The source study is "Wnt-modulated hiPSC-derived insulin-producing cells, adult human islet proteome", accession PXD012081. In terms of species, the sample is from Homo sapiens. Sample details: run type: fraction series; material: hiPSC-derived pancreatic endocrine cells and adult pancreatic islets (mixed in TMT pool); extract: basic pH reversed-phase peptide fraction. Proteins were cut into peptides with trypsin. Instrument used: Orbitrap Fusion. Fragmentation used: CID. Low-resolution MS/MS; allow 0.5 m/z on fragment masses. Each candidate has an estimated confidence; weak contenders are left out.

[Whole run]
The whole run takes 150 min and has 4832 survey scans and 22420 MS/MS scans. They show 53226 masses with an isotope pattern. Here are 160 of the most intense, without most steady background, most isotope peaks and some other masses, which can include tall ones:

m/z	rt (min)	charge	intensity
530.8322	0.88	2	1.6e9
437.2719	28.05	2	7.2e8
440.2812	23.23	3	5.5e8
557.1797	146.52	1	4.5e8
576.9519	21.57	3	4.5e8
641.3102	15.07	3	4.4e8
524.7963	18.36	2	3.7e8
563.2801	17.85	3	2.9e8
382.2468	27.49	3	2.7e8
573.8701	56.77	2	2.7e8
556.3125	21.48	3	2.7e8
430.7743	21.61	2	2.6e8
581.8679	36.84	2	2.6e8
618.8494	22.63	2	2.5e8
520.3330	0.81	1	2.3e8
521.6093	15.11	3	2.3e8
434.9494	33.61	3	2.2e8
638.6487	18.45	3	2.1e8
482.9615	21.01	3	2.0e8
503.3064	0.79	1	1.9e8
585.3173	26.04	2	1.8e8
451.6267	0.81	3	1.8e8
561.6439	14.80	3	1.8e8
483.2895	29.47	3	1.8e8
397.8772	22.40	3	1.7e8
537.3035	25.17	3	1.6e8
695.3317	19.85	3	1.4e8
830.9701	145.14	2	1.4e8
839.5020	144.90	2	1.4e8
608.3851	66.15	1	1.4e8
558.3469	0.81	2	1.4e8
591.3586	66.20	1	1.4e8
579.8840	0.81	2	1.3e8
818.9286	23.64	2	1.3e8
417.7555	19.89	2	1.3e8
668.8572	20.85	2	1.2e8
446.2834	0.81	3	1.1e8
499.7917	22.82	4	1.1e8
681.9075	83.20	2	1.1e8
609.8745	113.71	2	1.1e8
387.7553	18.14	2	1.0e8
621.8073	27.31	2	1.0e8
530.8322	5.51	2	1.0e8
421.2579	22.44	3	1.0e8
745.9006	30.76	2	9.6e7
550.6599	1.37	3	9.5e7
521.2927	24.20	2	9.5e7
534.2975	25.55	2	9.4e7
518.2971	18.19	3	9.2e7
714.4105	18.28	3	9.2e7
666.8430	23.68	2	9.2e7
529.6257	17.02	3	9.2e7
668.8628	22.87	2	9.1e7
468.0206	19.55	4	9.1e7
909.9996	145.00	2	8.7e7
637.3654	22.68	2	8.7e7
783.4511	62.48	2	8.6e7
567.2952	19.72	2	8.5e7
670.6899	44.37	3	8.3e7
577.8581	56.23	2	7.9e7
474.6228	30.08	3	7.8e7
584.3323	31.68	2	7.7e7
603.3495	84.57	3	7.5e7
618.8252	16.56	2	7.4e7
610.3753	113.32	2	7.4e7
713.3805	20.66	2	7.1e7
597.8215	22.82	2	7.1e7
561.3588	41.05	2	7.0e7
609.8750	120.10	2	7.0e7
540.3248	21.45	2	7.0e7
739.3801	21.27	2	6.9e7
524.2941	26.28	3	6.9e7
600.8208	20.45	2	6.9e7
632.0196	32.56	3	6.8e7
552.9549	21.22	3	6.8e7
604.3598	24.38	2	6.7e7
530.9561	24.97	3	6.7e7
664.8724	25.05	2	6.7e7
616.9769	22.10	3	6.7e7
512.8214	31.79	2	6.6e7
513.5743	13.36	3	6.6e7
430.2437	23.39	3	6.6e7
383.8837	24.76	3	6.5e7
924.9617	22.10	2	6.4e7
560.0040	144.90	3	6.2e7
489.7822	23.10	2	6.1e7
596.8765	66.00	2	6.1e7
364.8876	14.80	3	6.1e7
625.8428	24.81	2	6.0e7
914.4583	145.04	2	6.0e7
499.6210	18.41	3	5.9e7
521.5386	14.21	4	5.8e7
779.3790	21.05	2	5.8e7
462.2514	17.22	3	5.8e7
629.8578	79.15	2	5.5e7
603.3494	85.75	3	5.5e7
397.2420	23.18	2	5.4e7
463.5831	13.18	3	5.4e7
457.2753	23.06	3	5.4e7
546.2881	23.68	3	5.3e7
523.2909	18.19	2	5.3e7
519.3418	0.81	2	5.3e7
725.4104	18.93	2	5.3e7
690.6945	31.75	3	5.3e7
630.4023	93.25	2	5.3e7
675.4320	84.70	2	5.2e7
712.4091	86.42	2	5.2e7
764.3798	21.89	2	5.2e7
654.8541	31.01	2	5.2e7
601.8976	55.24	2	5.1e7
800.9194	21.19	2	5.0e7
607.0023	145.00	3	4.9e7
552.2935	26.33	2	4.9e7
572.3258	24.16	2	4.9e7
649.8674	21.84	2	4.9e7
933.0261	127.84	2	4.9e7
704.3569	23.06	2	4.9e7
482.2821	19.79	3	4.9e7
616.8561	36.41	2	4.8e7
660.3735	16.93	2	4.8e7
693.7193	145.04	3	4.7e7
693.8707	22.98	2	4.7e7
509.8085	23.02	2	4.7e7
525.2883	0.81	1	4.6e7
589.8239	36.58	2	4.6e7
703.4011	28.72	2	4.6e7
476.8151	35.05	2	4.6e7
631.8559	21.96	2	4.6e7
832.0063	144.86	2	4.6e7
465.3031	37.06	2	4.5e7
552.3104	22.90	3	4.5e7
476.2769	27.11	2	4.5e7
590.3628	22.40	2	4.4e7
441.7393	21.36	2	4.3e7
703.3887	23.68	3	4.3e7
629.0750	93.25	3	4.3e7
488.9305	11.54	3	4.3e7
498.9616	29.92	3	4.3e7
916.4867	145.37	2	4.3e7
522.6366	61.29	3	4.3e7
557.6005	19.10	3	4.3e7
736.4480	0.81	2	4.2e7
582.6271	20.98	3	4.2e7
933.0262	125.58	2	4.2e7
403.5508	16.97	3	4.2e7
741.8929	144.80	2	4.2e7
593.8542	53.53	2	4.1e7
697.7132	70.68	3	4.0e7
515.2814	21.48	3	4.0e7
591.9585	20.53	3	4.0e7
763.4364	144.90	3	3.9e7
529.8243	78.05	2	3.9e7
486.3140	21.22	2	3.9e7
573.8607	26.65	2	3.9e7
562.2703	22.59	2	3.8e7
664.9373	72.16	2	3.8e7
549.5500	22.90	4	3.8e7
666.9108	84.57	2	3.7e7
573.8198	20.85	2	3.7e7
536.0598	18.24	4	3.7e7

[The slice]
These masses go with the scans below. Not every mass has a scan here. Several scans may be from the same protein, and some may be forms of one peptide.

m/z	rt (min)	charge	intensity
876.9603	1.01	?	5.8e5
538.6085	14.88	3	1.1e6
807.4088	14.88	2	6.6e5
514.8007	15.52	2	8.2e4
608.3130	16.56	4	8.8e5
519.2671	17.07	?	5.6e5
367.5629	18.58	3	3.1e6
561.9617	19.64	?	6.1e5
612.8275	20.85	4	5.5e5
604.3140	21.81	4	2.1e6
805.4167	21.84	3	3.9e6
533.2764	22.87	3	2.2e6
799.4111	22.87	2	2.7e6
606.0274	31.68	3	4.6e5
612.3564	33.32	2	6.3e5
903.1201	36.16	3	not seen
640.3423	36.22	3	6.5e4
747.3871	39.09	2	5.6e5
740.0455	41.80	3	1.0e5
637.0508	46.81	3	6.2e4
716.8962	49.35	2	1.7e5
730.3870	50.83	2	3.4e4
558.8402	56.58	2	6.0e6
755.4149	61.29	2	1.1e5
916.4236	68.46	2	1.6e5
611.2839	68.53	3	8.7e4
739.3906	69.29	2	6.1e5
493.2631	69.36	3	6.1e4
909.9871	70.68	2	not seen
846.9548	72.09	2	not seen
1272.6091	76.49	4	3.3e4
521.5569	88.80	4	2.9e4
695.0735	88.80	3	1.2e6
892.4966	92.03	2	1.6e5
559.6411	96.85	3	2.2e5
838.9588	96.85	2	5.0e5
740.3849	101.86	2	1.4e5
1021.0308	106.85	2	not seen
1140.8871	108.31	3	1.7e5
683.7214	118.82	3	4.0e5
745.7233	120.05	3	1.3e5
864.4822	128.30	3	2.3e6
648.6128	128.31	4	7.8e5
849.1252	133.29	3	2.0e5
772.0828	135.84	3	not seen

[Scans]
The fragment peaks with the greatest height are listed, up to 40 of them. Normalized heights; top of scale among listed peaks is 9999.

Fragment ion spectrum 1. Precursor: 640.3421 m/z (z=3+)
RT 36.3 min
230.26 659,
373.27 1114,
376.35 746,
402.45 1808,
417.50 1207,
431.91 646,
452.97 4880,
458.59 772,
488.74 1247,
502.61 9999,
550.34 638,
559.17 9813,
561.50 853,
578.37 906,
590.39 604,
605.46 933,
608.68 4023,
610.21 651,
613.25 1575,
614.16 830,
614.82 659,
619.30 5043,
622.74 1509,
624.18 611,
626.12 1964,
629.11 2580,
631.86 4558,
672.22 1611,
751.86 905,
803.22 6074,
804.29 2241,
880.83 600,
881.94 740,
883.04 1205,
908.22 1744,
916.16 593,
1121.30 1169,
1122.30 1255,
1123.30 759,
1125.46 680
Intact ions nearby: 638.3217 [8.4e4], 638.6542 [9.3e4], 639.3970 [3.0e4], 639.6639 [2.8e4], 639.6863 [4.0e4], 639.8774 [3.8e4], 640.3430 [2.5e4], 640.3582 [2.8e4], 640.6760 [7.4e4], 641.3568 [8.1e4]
Identified fragments:
y8++: 402.45
b6++: 417.50
b7++: 452.97
y9++: 458.59
b8++: 502.61
b9++: 559.17
y5+: 578.37
y13++: 629.11
y8+: 803.22
y8+ M+1: 804.29
Hits:
1. [TMT6plex]-HPQAVAAVLPAGGC[Carbamidomethyl]GER	strong

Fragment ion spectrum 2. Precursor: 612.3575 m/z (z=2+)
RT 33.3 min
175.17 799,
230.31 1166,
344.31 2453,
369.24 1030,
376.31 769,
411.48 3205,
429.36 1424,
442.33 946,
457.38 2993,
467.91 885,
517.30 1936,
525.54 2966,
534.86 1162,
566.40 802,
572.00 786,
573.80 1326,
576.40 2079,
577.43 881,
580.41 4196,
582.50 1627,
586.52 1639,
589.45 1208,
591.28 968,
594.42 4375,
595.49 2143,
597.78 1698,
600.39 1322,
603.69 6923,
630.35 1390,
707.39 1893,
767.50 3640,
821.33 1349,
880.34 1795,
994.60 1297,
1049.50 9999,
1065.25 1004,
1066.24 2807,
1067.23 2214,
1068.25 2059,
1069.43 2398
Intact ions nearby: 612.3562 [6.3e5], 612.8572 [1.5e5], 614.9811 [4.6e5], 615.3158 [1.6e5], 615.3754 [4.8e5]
Identified fragments:
y1+: 175.17
b1+: 344.31
b5++: 411.48
a2+: 429.36
b2+: 457.38
b6++: 467.91
y4+: 517.30
b7++: 525.54
a3+: 566.40
b3-H2O+: 576.40
b3+: 594.42
b3+ M+1: 595.49
parent-H2O++: 603.69
y5+: 630.35
b4+: 707.39
y6+: 767.50
b5+: 821.33
y7+: 880.34
b7+: 1049.50
Hits:
1. [TMT6plex]-NIHLNLDR	very strong

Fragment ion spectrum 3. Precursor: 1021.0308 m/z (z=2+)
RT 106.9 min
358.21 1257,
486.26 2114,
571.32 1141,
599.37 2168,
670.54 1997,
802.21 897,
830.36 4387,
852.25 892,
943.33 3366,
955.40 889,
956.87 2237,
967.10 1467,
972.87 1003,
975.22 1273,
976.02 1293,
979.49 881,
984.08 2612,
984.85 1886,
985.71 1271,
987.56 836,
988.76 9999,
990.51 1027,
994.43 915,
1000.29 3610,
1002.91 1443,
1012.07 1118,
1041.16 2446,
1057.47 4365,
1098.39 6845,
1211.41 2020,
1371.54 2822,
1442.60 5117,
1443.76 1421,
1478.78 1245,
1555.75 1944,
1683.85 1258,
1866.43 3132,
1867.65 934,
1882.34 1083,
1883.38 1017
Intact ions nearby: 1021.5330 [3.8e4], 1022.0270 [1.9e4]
Identified fragments:
b1+: 358.21
b2+: 486.26
a3+: 571.32
b3+: 599.37
b4+: 670.54
a5+: 802.21
b5+: 830.36
b6+: 943.33
b7+: 1000.29
parent-H2O++: 1012.07
y9+: 1041.16
b8+: 1057.47
y10+: 1098.39
y11+: 1211.41
y12+: 1371.54
y13+: 1442.60
y13+ M+1: 1443.76
b12+: 1478.78
y14+: 1555.75
y15+: 1683.85
Hits:
1. [TMT6plex]-QQIAC[Carbamidomethyl]IGGPPNIC[Carbamidomethyl]LDR	very strong

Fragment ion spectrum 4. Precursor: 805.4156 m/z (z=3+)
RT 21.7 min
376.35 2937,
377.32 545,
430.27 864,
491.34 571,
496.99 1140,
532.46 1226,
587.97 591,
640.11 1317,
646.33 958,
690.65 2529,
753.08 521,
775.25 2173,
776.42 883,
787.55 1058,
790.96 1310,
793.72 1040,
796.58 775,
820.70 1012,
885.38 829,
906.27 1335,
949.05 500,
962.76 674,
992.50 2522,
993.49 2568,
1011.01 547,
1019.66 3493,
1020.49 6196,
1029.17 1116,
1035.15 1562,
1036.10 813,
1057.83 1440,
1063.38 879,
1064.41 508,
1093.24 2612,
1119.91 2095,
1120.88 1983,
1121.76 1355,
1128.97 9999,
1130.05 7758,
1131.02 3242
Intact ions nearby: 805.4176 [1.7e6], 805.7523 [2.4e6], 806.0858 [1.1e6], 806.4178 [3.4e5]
Identified fragments:
b2+: 430.27
y2+: 491.34
y5++: 496.99
y6++: 532.46
y8++: 640.11
b4+: 646.33
y9++: 690.65
b5+: 775.25
b5+ M+1: 776.42
y11++: 820.70
y12++: 885.38
b6+: 906.27
b14++: 962.76
y5+: 992.50
y14++: 993.49
b15-H2O++: 1011.01
b15++: 1019.66
y15++: 1057.83
Hits:
1. [TMT6plex]-AESEEMETSQAGSK[TMT6plex]DK[TMT6plex]	very strong

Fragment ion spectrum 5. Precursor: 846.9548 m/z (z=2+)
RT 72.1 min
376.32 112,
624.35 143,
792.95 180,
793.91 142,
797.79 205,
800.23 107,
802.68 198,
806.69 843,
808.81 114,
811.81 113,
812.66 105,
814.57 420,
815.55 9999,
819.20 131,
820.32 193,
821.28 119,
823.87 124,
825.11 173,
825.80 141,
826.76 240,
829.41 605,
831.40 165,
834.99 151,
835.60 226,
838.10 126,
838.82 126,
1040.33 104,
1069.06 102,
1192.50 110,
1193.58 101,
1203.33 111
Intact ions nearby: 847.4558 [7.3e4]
Identified fragments:
a5+: 814.57
Hits:
1. [TMT6plex]-NM[Oxidation]YSTNIFTK[TMT6plex]	weak

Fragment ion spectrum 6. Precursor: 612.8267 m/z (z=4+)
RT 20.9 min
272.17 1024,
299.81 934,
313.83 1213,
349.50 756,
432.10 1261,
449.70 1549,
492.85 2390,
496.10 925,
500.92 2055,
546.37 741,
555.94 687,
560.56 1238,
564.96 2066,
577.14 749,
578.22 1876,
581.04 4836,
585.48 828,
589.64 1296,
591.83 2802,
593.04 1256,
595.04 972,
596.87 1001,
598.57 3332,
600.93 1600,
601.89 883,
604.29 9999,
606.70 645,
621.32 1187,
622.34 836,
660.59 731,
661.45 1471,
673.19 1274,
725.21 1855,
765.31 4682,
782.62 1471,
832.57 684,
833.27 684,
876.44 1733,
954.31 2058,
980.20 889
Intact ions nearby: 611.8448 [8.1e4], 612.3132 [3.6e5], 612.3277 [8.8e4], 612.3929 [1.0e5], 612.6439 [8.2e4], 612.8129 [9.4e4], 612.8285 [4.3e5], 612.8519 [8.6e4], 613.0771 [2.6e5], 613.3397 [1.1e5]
Identified fragments:
b4++: 313.83
b5++: 349.50
b2+ or y3++: 432.10
b8++: 500.92
b9++: 564.96
y6++: 604.29
b10++: 621.32
y14+++: 673.19
y8++: 725.21
y9++: 782.62
y10++: 833.27
y11++: 876.44
Hits:
1. [TMT6plex]-SN[Deamidated]GHASTDQLSEEK[TMT6plex]EK[TMT6plex]	strong

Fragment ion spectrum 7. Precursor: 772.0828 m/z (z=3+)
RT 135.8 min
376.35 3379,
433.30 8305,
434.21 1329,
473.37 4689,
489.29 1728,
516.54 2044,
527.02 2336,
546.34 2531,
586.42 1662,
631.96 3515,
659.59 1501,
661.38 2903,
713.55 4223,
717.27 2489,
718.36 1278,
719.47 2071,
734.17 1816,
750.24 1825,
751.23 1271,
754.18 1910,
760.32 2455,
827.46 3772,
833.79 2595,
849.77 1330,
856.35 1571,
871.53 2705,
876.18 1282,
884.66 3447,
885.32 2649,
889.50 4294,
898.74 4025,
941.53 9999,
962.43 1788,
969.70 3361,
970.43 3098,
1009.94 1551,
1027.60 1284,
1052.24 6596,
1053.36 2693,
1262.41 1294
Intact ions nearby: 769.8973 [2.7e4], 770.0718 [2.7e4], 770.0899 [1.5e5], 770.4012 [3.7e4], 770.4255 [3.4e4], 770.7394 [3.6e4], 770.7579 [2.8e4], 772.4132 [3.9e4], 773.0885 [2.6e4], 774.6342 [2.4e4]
Identified fragments:
y1+: 376.35
y2+: 433.30
y2+ M+1: 434.21
y7++ or b7++: 527.02
y3+ or b3+: 546.34
y9++ or b9++: 631.96
y4+: 661.38
y10++ or b10++: 713.55
b12++: 827.46
y6-H2O+: 871.53
y13-H2O++ or b13-H2O++: 876.18
y13++ or b13++: 884.66
y6+: 889.50
b14++: 941.53
b15++: 969.70
Hits:
1. [TMT6plex]-SQTSQQYPLYDLDLGK[TMT6plex]	strong

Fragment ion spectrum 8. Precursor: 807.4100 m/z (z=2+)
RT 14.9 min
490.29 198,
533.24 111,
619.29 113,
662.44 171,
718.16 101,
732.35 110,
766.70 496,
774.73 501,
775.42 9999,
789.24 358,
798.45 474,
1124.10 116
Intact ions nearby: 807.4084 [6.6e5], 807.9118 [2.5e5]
Identified fragments:
y2+: 490.29
b3+: 533.24
y3+: 619.29
parent-H2O++: 798.45
Hits:
1. [TMT6plex]-SSEEM[Oxidation]SVENK[TMT6plex]	strong

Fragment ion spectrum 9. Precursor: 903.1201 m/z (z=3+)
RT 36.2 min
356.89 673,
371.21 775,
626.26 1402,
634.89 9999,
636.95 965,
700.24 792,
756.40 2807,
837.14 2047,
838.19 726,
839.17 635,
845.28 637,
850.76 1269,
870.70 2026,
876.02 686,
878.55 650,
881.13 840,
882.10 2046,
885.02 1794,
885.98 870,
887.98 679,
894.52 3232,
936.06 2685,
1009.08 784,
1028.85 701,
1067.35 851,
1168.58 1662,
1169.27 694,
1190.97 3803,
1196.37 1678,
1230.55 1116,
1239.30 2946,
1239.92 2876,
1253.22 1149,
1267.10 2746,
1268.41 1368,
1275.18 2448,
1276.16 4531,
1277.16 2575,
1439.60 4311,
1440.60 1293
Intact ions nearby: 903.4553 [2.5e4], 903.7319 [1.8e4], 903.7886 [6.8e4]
Identified fragments:
y6++: 356.89
y3+: 371.21
y12-NH3++ or y12-H2O++: 626.26
y12++: 634.89
y15++: 756.40
b6+: 837.14
b6+ M+1: 838.19
y8-NH3+: 881.13
y18++ or b7+: 936.06
y20++: 1028.85
b8+: 1067.35
b21++: 1169.27
y23++: 1190.97
b9+: 1196.37
b10+: 1253.22
b23++: 1267.10
y12+: 1268.41
b12+: 1439.60
b12+ M+1: 1440.60
Hits:
1. [TMT6plex]-PPVQGEVMEGADNQGAGEQGRPVR	strong

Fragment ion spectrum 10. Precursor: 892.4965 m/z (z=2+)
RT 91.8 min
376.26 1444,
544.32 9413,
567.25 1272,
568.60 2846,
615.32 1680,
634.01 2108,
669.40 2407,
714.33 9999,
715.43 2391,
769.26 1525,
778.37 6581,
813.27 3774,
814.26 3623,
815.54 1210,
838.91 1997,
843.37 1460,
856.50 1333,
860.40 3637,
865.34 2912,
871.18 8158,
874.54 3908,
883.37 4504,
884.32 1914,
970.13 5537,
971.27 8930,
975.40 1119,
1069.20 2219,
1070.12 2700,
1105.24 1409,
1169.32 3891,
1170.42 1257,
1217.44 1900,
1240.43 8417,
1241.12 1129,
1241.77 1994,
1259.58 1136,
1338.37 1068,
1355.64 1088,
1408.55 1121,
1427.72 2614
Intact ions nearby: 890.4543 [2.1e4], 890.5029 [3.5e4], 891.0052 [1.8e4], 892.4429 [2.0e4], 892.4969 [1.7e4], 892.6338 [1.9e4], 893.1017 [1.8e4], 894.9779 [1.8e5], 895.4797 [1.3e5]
Identified fragments:
b3+: 544.32
b4+: 615.32
y13-H2O++: 669.40
parent-H2O++: 883.37
y11+: 1169.32
y11+ M+1: 1170.42
y12+: 1240.43
y13+: 1355.64
Hits:
1. [TMT6plex]-AQDAPLSLLQTQGGR	weak

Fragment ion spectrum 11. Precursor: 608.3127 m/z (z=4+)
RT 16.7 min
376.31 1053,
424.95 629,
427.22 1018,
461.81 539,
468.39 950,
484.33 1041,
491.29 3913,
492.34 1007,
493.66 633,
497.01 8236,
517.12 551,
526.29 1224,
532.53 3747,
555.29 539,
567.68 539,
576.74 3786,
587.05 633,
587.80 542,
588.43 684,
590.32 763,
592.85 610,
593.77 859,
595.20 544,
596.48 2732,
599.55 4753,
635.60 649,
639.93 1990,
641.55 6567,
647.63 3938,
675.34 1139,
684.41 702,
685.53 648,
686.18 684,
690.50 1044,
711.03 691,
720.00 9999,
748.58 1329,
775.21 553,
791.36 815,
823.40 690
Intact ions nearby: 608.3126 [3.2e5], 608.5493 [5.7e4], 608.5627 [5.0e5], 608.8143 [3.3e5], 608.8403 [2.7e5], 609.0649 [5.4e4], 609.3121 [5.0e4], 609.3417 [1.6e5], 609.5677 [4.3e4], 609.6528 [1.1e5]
Compared with scan 4, this peptide measures about 16.00 Da heavier. Recurring here: scan 4's y2+, y5++, y6++, y8++ and y9++.
Identified fragments:
y1+: 376.31
y8+++: 427.22
y4++: 468.39
y2+: 491.29
y2+ M+1: 492.34
y5++: 497.01
b7++: 526.29
y6++: 532.53
b8++: 576.74
y7++: 596.48
y8++: 639.93
b10-H2O++: 675.34
b10++: 684.41
y9++: 690.50
b11++: 720.00
b12++: 748.58
Hits:
1. [TMT6plex]-AESEEM[Oxidation]ETSQAGSK[TMT6plex]DK[TMT6plex]	very strong

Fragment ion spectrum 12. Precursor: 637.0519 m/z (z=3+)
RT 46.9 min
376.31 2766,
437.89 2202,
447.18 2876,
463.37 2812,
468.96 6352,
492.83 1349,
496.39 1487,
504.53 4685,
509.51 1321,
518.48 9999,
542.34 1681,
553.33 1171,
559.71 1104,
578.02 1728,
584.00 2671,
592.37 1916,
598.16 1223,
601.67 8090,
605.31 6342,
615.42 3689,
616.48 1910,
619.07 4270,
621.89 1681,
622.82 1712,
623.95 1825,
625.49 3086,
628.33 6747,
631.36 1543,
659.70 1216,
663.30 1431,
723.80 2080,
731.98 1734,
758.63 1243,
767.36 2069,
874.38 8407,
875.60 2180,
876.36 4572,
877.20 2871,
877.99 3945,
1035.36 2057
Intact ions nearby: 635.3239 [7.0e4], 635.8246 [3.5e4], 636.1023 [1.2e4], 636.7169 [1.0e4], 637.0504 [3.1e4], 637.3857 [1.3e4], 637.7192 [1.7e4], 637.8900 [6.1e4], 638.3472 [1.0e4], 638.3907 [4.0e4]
Identified fragments:
y1+: 376.31
y6++: 437.89
y2+: 463.37
b4++: 468.96
b5-H2O++: 509.51
b5++: 518.48
y3+: 592.37
b7++: 623.95
parent-H2O+++: 631.36
b8++: 659.70
y4+: 663.30
b9++: 723.80
b10-H2O++ or y10-NH3++: 758.63
b10++ or y10++: 767.36
y6+: 874.38
Hits:
1. [TMT6plex]-FK[TMT6plex]TTVPNAESK[TMT6plex]	very strong

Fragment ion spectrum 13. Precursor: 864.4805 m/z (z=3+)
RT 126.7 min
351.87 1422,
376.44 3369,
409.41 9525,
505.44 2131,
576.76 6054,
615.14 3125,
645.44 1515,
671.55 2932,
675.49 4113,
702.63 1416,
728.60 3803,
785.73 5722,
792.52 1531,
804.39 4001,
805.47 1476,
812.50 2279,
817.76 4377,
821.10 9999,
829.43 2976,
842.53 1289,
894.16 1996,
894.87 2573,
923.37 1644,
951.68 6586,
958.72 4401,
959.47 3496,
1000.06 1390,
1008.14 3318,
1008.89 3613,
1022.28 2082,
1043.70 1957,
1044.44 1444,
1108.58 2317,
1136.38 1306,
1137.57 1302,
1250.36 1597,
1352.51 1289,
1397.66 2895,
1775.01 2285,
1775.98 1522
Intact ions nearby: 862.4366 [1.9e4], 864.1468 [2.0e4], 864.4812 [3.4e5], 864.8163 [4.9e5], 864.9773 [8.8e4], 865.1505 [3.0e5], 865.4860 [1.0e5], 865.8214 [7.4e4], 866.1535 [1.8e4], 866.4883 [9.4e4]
Identified fragments:
b2++: 351.87
y1+: 376.44
b3++: 409.41
y2+: 505.44
y3+: 576.76
b7++: 615.14
b8++: 671.55
y4+: 675.49
b2+: 702.63
b9++: 728.60
b10++: 785.73
y5+: 804.39
y5+ M+1: 805.47
b3+: 817.76
b11++: 821.10
b12++: 894.87
y6+: 951.68
b13++: 959.47
b14++: 1008.89
b15++: 1044.44
b16++: 1108.58
y14+: 1775.01
y14+ M+1: 1775.98
Hits:
1. [TMT6plex]-K[TMT6plex]DDPVTNLNNAFEVAEK[TMT6plex]	very strong

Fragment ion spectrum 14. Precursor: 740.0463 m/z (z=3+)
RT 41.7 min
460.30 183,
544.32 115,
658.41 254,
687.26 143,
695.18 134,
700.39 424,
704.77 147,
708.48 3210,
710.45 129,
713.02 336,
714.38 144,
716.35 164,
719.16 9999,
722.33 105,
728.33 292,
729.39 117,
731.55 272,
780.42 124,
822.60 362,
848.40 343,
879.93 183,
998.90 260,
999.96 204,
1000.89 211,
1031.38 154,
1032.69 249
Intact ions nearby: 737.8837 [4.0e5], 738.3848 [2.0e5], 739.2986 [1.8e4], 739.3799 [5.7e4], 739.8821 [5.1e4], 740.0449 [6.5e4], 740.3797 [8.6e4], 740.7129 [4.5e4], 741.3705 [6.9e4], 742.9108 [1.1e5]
Identified fragments:
y5+: 728.33
y5+ M+1: 729.39
Hits:
1. [TMT6plex]-DDGSSM[Oxidation]SFYVRPSPAK[TMT6plex]	weak

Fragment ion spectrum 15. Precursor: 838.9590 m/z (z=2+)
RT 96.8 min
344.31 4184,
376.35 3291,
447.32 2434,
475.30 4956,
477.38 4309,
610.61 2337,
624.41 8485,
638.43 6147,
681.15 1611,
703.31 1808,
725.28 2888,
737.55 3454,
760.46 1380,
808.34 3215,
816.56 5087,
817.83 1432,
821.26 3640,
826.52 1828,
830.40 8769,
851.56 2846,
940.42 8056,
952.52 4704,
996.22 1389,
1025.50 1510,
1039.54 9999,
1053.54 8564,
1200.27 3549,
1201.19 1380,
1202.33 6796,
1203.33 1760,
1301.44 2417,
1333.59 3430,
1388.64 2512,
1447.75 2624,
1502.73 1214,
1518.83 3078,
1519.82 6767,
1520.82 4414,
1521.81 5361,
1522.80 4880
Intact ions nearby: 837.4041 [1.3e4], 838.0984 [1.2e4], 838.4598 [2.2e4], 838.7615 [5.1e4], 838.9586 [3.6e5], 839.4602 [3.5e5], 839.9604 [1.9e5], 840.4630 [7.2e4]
Identified fragments:
b1+: 344.31
y1+: 376.35
a2+: 447.32
b2+: 475.30
y2+: 477.38
y3+: 624.41
b3+: 638.43
b4+: 725.28
y4+: 737.55
b5-H2O+: 808.34
b5+: 826.52
parent-H2O++: 830.40
y5+: 851.56
b6+: 940.42
y6+: 952.52
a7+: 1025.50
y7+: 1039.54
b7+: 1053.54
b9+: 1301.44
y9+: 1333.59
Hits:
1. [TMT6plex]-NMYSTNIFTK[TMT6plex]	very strong

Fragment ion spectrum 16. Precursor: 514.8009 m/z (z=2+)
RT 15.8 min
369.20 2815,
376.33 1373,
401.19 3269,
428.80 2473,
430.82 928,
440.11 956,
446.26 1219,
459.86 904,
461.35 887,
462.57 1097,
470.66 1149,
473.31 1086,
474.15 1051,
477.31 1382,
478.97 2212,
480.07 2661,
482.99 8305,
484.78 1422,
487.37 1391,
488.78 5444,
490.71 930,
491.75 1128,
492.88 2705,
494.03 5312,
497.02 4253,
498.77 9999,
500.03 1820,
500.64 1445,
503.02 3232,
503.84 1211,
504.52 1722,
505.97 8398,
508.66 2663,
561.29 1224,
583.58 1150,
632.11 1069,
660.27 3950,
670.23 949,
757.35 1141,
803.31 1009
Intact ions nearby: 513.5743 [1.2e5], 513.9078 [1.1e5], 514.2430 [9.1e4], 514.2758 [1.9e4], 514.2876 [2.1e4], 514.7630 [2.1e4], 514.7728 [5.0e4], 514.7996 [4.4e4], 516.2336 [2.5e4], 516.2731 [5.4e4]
Identified fragments:
y3+: 369.20
b2+: 446.26
parent-H2O++: 505.97
b4+: 660.27
y6+: 670.23
b5+: 757.35
Hits:
1. [TMT6plex]-ESTLPPR	strong

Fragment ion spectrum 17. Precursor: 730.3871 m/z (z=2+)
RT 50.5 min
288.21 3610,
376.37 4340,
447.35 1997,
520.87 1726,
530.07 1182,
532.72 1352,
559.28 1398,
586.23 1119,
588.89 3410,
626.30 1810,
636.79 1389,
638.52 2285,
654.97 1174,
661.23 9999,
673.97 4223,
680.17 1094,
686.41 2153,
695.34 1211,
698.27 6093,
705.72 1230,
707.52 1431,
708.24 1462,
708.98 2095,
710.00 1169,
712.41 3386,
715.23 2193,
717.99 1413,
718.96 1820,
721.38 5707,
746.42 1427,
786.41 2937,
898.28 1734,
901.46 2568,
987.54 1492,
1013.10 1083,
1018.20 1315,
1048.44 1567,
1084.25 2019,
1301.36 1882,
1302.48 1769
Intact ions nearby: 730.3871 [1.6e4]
Identified fragments:
y1+: 376.37
y2+: 447.35
b5+: 559.28
y8++: 588.89
y9++: 638.52
y10++ or b6+: 673.97
parent-H2O++: 721.38
y5+: 786.41
y6+: 901.46
y7+: 1048.44
b10+: 1084.25
Hits:
1. [Acetyl]-AAVQM[Oxidation]DPELAK[TMT6plex]	very strong

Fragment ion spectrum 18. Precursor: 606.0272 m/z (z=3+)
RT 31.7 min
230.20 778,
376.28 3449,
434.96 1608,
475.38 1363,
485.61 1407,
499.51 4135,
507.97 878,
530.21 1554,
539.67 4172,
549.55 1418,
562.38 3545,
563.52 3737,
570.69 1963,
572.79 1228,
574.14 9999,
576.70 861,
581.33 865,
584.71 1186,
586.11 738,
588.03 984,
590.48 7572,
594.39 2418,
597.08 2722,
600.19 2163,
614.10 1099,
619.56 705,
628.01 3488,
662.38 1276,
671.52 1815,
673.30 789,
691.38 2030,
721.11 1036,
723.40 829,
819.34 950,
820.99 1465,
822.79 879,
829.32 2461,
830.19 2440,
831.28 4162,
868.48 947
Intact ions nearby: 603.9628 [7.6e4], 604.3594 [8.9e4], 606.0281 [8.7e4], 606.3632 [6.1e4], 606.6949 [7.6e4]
Identified fragments:
y1+: 376.28
b5++: 434.96
y2+: 475.38
b6++: 499.51
y3+: 562.38
b7++: 563.52
parent-H2O+++: 600.19
b8++: 628.01
b9-H2O++: 662.38
b9++: 671.52
y4-H2O+: 673.30
y4+: 691.38
b10++: 721.11
b4-NH3+: 723.40
y5+: 819.34
b5+: 868.48
Hits:
1. [TMT6plex]-RQLLQEQESVK[TMT6plex]	very strong

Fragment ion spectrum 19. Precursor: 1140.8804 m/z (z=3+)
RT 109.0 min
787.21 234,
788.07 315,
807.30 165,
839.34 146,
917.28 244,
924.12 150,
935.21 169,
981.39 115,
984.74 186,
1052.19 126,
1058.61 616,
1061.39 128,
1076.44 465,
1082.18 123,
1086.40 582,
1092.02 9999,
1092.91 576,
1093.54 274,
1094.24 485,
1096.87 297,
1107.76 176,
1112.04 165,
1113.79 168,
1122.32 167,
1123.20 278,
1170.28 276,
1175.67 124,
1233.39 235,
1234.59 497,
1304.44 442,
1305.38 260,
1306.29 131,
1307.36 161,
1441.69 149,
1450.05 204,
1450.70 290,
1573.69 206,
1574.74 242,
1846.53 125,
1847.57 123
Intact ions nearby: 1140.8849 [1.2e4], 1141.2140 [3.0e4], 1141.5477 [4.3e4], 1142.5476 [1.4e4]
Identified fragments: none made
Hits: unidentified

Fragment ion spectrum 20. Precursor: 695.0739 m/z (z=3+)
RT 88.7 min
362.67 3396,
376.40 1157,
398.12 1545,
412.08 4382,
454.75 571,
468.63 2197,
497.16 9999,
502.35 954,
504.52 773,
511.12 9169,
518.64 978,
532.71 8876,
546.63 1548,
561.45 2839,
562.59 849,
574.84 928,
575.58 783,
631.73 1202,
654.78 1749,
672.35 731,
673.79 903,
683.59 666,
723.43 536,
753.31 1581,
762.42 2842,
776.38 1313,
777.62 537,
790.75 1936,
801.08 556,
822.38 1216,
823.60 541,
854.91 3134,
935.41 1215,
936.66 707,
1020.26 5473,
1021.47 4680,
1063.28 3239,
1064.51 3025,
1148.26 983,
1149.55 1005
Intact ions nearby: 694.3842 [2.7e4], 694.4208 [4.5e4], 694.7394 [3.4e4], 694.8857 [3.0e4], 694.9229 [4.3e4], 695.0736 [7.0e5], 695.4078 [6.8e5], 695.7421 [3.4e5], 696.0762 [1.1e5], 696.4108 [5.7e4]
Identified fragments:
b5++: 362.67
b6++: 412.08
b7++: 468.63
b8++: 497.16
b9++: 532.71
y8++: 546.63
y3+: 561.45
y3+ M+1: 562.59
y9++: 574.84
y10++: 631.73
b11++: 654.78
b5+: 723.43
b13-NH3++ or b13-H2O++: 753.31
b13++: 762.42
y5+: 776.38
b14++: 790.75
b6+: 822.38
b15++: 854.91
b7+: 935.41
y7+: 1020.26
b9+: 1063.28
y9+: 1148.26
Hits:
1. [TMT6plex]-VHSVAVIGAPFSQGQK[TMT6plex]	very strong

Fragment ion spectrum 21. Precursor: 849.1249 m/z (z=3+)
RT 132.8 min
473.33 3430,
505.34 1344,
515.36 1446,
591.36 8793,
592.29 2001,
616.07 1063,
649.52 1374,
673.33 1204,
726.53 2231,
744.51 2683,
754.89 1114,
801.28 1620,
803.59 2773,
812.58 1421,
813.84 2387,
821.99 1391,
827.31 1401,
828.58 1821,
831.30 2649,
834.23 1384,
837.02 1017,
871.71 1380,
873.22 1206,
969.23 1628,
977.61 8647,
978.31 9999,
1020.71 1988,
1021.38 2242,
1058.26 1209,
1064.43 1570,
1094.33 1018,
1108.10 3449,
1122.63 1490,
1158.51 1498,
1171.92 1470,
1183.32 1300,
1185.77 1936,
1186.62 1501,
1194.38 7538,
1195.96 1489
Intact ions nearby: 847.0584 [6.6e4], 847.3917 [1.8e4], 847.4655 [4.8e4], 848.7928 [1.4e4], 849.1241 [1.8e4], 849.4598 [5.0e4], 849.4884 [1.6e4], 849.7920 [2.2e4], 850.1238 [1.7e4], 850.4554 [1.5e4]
Identified fragments:
y13+++: 473.33
b3+: 505.34
y5+: 591.36
y5+ M+1: 592.29
y11++: 616.07
b12-H2O++: 649.52
b5+: 673.33
y14++: 744.51
b6+: 801.28
y7+: 803.59
y17++: 873.22
b18-H2O++: 969.23
b18++: 978.31
y20++: 1021.38
y21++: 1064.43
y22++: 1108.10
Hits:
1. [TMT6plex]-TSSPAQGAEASVSALRPDLGFVR	strong

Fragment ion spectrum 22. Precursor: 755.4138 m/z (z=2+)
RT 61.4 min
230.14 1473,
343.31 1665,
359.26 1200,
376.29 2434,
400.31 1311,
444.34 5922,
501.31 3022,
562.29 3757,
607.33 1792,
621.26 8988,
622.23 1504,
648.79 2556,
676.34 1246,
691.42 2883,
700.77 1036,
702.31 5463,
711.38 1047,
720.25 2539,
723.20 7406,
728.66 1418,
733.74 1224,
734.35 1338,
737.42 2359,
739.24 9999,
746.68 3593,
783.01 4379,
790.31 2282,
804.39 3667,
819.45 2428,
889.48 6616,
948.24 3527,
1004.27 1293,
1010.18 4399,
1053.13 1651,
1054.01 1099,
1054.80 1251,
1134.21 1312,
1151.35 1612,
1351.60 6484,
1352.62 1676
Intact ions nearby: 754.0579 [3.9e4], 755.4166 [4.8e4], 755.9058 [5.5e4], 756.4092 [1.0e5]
Identified fragments:
b1+: 359.26
y1+: 376.29
y3+: 562.29
b3+: 621.26
b3+ M+1: 622.23
y4+: 691.42
b4-H2O+: 702.31
b4+: 720.25
parent-H2O++: 746.68
y5+: 790.31
b5+: 819.45
y6+: 889.48
b6+: 948.24
y7+: 1004.27
y8+: 1151.35
Hits:
1. [TMT6plex]-EFDVVEGEK[TMT6plex]	very strong

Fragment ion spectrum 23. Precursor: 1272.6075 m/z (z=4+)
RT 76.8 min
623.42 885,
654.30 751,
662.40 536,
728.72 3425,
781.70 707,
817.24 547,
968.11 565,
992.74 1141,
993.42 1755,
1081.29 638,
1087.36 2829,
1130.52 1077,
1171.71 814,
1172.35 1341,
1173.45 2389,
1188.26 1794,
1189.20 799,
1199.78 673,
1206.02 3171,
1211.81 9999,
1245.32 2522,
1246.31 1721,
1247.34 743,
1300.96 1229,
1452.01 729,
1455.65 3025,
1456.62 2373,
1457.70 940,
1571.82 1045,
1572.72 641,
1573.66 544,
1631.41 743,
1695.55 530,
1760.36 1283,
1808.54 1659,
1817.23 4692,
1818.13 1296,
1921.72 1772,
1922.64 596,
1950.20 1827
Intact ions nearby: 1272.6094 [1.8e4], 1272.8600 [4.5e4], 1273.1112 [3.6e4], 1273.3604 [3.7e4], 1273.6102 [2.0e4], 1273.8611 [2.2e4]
Identified fragments:
y8++: 623.42
y3+: 654.30
b9++ or y10++: 728.72
y4+: 817.24
b21+++: 968.11
b12++: 993.42
b25+++: 1087.36
b26+++: 1130.52
b16++: 1172.35
b27+++: 1173.45
y7+: 1188.26
y7+ M+1: 1189.20
y8+: 1245.32
y8+ M+1: 1246.31
b31+++: 1300.96
b21++: 1452.01
y10+ or b9+: 1455.65
y29++ or b28++: 1817.23
b30++: 1921.72
b31++: 1950.20
Hits:
1. [TMT6plex]-QEK[TMT6plex]PVNGEDK[TMT6plex]GDSGVDTQNSEGNADEEDPLGPNC[Carbamidomethyl]YYDK[TMT6plex]	strong

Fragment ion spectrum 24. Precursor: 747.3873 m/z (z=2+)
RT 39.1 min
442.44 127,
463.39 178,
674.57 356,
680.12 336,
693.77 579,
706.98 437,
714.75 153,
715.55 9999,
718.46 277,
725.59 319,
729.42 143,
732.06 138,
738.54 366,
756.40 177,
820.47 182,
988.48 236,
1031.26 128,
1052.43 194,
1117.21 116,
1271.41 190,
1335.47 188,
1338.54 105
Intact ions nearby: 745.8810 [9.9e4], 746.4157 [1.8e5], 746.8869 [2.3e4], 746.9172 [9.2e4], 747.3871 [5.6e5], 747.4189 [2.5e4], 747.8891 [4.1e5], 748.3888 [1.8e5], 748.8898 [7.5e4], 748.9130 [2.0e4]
Identified fragments:
parent-H2O++: 738.54
b5+: 820.47
Hits:
1. [TMT6plex]-M[Oxidation]NSLEMTPAVR	strong

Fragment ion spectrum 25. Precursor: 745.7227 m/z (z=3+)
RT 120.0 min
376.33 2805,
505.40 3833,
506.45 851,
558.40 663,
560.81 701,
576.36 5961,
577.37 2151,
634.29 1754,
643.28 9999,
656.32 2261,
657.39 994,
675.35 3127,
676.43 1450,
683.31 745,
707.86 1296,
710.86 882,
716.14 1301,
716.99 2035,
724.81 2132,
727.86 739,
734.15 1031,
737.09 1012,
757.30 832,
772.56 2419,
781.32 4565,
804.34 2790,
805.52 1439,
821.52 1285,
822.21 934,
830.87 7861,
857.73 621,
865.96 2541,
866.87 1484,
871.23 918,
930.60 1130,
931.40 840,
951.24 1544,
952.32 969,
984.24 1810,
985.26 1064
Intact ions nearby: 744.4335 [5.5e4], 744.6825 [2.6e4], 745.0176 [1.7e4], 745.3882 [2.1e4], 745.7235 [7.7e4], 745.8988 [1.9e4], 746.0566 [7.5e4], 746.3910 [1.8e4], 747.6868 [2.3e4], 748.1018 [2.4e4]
Compared with scan 13, the neutral mass is about 356.27 Da lighter. The peaks in common include that scan's y1+, y2+, y3+, y4+ and y5+. Shifted by that mass, divided by the ion's charge: that scan's b11++ to 643.28 (b10++ here), b13++ to 781.32 (b12++ here), b14++ to 830.87 (b13++ here), b15++ to 865.96 (b14++ here), b16++ to 930.60 (b15++ here).
Identified fragments:
y1+: 376.33
y2+: 505.40
y2+ M+1: 506.45
y3-H2O+: 558.40
y3+: 576.36
y3+ M+1: 577.37
b10++: 643.28
b4+: 656.32
b4+ M+1: 657.39
y4+: 675.35
y4+ M+1: 676.43
y10++: 683.31
b5+: 757.30
b12++: 781.32
y5+: 804.34
y5+ M+1: 805.52
b13-H2O++: 821.52
b13++: 830.87
b14++: 865.96
b6+: 871.23
b15++: 930.60
Hits:
1. [TMT6plex]-DDPVTNLN[Deamidated]NAFEVAEK[TMT6plex]	weak
2. [TMT6plex]-DDPVTNLNN[Deamidated]AFEVAEK[TMT6plex]	very weak
3. [TMT6plex]-DDPVTN[Deamidated]LNNAFEVAEK[TMT6plex]	very weak

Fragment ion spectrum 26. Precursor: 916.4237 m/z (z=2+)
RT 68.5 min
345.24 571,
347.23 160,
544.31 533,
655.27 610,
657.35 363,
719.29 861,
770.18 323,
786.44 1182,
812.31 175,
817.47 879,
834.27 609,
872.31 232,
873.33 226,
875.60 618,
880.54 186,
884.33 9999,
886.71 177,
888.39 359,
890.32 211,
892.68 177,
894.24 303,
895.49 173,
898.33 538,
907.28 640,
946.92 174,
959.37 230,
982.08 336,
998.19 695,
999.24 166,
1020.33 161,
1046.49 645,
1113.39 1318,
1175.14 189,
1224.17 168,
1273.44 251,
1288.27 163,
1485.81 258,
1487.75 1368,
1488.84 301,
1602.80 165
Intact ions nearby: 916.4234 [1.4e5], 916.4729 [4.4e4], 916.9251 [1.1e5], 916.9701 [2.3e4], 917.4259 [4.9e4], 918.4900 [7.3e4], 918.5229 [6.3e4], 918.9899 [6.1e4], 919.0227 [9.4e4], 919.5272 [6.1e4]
Identified fragments:
b3+: 544.31
b4+: 657.35
y5+: 719.29
b5+: 786.44
y6-NH3+: 817.47
y6+: 834.27
parent-H2O++: 907.28
y8+: 1046.49
b8+: 1113.39
Hits:
1. [TMT6plex]-NAEIEPDDYFM[Oxidation]SR	very strong

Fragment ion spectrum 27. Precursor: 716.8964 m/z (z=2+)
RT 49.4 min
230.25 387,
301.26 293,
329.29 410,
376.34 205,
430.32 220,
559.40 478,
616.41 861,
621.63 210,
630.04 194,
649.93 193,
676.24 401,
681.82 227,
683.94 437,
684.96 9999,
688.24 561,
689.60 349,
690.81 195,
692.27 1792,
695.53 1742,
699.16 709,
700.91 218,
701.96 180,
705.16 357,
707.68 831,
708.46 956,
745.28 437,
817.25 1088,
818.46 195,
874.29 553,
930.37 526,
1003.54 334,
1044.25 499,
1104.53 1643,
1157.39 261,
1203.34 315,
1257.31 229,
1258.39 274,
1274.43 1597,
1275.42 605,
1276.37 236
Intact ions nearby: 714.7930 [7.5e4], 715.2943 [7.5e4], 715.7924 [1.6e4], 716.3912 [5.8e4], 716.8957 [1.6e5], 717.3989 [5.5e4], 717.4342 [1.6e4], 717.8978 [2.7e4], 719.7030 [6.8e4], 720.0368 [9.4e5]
Identified fragments:
a1+: 301.26
b1+: 329.29
b2+: 430.32
b3+: 559.40
y5+: 616.41
b4+: 688.24
parent-H2O++: 707.68
y6+: 745.28
b5+: 817.25
y7+: 874.29
b6+: 930.37
y8+: 1003.54
b7+: 1044.25
y9+: 1104.53
b8+: 1157.39
b9+: 1258.39
Hits:
1. [TMT6plex]-VTEEEINLTR	very strong

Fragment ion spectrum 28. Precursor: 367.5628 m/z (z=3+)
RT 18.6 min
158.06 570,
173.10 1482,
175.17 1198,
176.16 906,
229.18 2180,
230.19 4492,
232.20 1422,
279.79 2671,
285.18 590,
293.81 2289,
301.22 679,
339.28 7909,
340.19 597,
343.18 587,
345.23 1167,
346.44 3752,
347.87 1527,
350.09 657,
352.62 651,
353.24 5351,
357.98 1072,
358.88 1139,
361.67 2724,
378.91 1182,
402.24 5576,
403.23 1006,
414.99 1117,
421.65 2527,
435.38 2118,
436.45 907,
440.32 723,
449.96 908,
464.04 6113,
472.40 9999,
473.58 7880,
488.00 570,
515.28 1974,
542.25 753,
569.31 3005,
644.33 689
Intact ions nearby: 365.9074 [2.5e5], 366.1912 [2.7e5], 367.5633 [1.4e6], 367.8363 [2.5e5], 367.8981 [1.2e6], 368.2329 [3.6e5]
Identified fragments:
y1-NH3+: 158.06
y3++: 173.10
y1+: 175.17
b2++: 229.18
y2+: 232.20
b3++: 293.81
b1+: 301.22
y3+: 345.23
b4++: 350.09
parent-H2O+++: 361.67
b5++: 378.91
y4+: 402.24
y4+ M+1: 403.23
b6++: 435.38
b2-NH3+: 440.32
b7++: 464.04
y5+: 515.28
b3-NH3+: 569.31
y6+: 644.33
Hits:
1. [TMT6plex]-ARELGLGR	very strong

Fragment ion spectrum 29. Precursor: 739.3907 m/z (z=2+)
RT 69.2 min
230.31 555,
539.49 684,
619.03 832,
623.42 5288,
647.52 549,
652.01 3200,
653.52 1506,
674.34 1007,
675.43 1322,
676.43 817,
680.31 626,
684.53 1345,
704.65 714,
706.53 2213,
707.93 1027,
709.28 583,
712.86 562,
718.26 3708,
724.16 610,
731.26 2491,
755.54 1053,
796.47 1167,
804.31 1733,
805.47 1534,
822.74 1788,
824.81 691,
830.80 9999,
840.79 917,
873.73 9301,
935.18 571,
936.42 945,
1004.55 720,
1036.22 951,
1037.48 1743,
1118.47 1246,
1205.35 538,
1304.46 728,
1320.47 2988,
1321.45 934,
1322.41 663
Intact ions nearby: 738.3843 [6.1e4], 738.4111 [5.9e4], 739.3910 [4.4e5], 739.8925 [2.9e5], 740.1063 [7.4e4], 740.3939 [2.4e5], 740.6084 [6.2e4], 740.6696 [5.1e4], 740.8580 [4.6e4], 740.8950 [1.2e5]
Identified fragments:
a4+: 647.52
y6+: 674.34
b4+: 675.43
parent-NH3++: 731.26
b5+: 804.31
b6+: 935.18
b7+: 1036.22
Hits:
1. [TMT6plex]-MNSLEMTPAVR	strong

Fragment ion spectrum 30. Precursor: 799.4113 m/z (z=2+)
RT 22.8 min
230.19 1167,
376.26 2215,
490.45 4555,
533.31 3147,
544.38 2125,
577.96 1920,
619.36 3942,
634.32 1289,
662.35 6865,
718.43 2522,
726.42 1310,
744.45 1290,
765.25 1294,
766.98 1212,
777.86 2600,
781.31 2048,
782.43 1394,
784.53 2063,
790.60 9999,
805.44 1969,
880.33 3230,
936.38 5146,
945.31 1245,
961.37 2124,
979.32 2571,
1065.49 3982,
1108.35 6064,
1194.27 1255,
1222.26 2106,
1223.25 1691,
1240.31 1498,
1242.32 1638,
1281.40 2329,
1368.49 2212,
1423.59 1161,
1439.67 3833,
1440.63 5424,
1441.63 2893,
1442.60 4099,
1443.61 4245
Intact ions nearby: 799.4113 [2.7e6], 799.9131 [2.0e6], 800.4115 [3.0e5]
Relative to scan 8, this peptide measures about 16.00 Da lighter. The peaks in common include that scan's b3+, y2+ and y3+.
Identified fragments:
y1+ or a2+: 376.26
y2+: 490.45
b3+: 533.31
y3+: 619.36
a4+: 634.32
b4+: 662.35
y4+: 718.43
a5+: 765.25
parent-H2O++: 790.60
y5+: 805.44
b6+: 880.33
y6+: 936.38
b7-H2O+: 961.37
b7+: 979.32
y7+: 1065.49
b8+: 1108.35
b9+: 1222.26
b9+ M+1: 1223.25
y9+: 1281.40
Hits:
1. [TMT6plex]-SSEEMSVENK[TMT6plex]	very strong

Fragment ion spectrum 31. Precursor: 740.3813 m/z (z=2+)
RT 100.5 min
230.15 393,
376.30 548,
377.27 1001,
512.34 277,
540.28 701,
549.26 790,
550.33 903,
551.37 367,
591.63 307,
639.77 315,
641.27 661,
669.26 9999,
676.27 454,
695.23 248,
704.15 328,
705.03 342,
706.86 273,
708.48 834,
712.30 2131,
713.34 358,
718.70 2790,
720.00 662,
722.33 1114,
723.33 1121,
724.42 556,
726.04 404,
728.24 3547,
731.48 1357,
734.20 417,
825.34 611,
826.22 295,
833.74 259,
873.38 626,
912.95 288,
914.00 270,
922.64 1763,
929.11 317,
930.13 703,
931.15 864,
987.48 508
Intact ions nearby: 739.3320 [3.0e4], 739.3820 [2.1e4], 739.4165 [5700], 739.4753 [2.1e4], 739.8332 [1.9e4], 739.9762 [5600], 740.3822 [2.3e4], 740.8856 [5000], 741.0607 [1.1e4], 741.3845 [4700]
Identified fragments: none made
Hits: no peptide assigned

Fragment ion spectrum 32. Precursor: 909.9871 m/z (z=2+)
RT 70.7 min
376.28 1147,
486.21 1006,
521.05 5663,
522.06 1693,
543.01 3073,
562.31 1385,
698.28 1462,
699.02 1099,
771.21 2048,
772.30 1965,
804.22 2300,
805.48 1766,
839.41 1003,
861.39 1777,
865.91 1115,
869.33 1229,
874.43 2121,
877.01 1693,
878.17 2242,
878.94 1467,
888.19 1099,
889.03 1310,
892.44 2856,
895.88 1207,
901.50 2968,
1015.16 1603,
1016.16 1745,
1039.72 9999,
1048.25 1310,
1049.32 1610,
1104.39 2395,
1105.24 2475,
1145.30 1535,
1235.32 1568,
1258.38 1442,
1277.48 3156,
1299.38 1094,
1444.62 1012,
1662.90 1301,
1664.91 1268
Identified fragments:
y1+: 376.28
b2+: 486.21
y2+: 562.31
b5+: 771.21
y4+: 804.22
b7+: 1015.16
y6+: 1048.25
y7-H2O+: 1145.30
y10-NH3+: 1444.62
Hits:
1. [TMT6plex]-QQVADEDEIWK[TMT6plex]	very strong

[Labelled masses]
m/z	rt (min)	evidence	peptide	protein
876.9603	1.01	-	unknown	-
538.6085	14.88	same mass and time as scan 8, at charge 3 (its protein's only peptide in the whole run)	[TMT6plex]-SSEEM[Oxidation]SVENK[TMT6plex]	PPP4R1 (rests on one peptide)
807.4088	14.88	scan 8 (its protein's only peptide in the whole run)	[TMT6plex]-SSEEM[Oxidation]SVENK[TMT6plex]	PPP4R1 (rests on one peptide)
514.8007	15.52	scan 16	[TMT6plex]-ESTLPPR	PRRC2C
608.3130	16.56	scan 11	[TMT6plex]-AESEEM[Oxidation]ETSQAGSK[TMT6plex]DK[TMT6plex]	HSPA4
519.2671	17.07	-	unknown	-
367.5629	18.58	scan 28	[TMT6plex]-ARELGLGR	CAPN1
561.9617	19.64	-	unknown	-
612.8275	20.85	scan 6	[TMT6plex]-SN[Deamidated]GHASTDQLSEEK[TMT6plex]EK[TMT6plex]	RAB27A
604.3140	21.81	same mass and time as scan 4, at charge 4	[TMT6plex]-AESEEMETSQAGSK[TMT6plex]DK[TMT6plex]	HSPA4
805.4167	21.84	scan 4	[TMT6plex]-AESEEMETSQAGSK[TMT6plex]DK[TMT6plex]	HSPA4
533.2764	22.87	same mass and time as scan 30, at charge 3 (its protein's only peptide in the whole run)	[TMT6plex]-SSEEMSVENK[TMT6plex]	PPP4R1 (rests on one peptide)
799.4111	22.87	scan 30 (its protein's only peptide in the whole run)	[TMT6plex]-SSEEMSVENK[TMT6plex]	PPP4R1 (rests on one peptide)
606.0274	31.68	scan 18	[TMT6plex]-RQLLQEQESVK[TMT6plex]	DSP
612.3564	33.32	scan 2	[TMT6plex]-NIHLNLDR	RBM8A
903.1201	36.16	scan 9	[TMT6plex]-PPVQGEVMEGADNQGAGEQGRPVR	YBX1
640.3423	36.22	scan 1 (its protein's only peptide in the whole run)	[TMT6plex]-HPQAVAAVLPAGGC[Carbamidomethyl]GER	CRPPA (rests on one peptide)
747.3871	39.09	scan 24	[TMT6plex]-M[Oxidation]NSLEMTPAVR	HMOX1
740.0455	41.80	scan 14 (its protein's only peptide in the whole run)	[TMT6plex]-DDGSSM[Oxidation]SFYVRPSPAK[TMT6plex] (uncertain)	TERF2IP, if the peptide is right (rests on one peptide)
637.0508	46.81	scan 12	[TMT6plex]-FK[TMT6plex]TTVPNAESK[TMT6plex]	THOC2
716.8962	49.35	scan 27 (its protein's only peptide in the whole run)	[TMT6plex]-VTEEEINLTR	SYNJ2BP (rests on one peptide)
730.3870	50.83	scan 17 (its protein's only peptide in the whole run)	[Acetyl]-AAVQM[Oxidation]DPELAK[TMT6plex]	AAR2 (rests on one peptide)
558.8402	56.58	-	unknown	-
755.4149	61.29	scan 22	[TMT6plex]-EFDVVEGEK[TMT6plex]	YBX1 (or a close relative)
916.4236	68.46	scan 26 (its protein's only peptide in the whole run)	[TMT6plex]-NAEIEPDDYFM[Oxidation]SR	EXOG (rests on one peptide)
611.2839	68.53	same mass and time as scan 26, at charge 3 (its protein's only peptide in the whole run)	[TMT6plex]-NAEIEPDDYFM[Oxidation]SR	EXOG (rests on one peptide)
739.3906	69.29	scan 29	[TMT6plex]-MNSLEMTPAVR	HMOX1
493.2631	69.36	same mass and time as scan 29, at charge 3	[TMT6plex]-MNSLEMTPAVR	HMOX1
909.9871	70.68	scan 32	[TMT6plex]-QQVADEDEIWK[TMT6plex]	PRRC2C
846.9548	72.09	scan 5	[TMT6plex]-NM[Oxidation]YSTNIFTK[TMT6plex] (uncertain)	ARSB, if the peptide is right
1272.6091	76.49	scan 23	[TMT6plex]-QEK[TMT6plex]PVNGEDK[TMT6plex]GDSGVDTQNSEGNADEEDPLGPNC[Carbamidomethyl]YYDK[TMT6plex]	LSM14A
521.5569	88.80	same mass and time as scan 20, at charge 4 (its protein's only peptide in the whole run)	[TMT6plex]-VHSVAVIGAPFSQGQK[TMT6plex]	ARG2 (rests on one peptide)
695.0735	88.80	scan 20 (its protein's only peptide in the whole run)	[TMT6plex]-VHSVAVIGAPFSQGQK[TMT6plex]	ARG2 (rests on one peptide)
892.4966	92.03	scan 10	[TMT6plex]-AQDAPLSLLQTQGGR (uncertain)	NES, if the peptide is right
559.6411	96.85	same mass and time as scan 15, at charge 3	[TMT6plex]-NMYSTNIFTK[TMT6plex]	ARSB
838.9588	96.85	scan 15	[TMT6plex]-NMYSTNIFTK[TMT6plex]	ARSB
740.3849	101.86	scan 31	unknown	-
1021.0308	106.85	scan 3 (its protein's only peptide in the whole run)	[TMT6plex]-QQIAC[Carbamidomethyl]IGGPPNIC[Carbamidomethyl]LDR	STAT3 (rests on one peptide)
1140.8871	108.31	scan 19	unknown	-
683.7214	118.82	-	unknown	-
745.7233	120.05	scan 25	[TMT6plex]-DDPVTNLN[Deamidated]NAFEVAEK[TMT6plex] (site uncertain)	ACTN4
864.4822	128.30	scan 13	[TMT6plex]-K[TMT6plex]DDPVTNLNNAFEVAEK[TMT6plex]	ACTN4
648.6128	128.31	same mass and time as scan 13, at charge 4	[TMT6plex]-K[TMT6plex]DDPVTNLNNAFEVAEK[TMT6plex]	ACTN4
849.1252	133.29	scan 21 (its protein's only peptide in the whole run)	[TMT6plex]-TSSPAQGAEASVSALRPDLGFVR	PLLP (rests on one peptide)
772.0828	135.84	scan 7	[TMT6plex]-SQTSQQYPLYDLDLGK[TMT6plex]	DSP

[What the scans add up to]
- Scans 7 and 18: 2 peptides of Desmoplakin (DSP, P15924). These scans cover residues 840-855 and 1666-1676 of its 2871 residues.
- Scans 9 and 22: 2 peptides of Y-box-binding protein 1 (YBX1, P67809). These scans cover residues 110-118 and 211-234 of its 324 residues. 1 of the peptides could also come from a close relative.
- Scans 13 and 25: 2 peptides of Alpha-actinin-4 (ACTN4, O43707). These scans cover residues 217-233 of its 911 residues.
- Scans 16 and 32: 2 peptides of Protein PRRC2C (PRRC2C, Q9Y520). These scans cover residues 436-446 and 1162-1168 of its 2896 residues.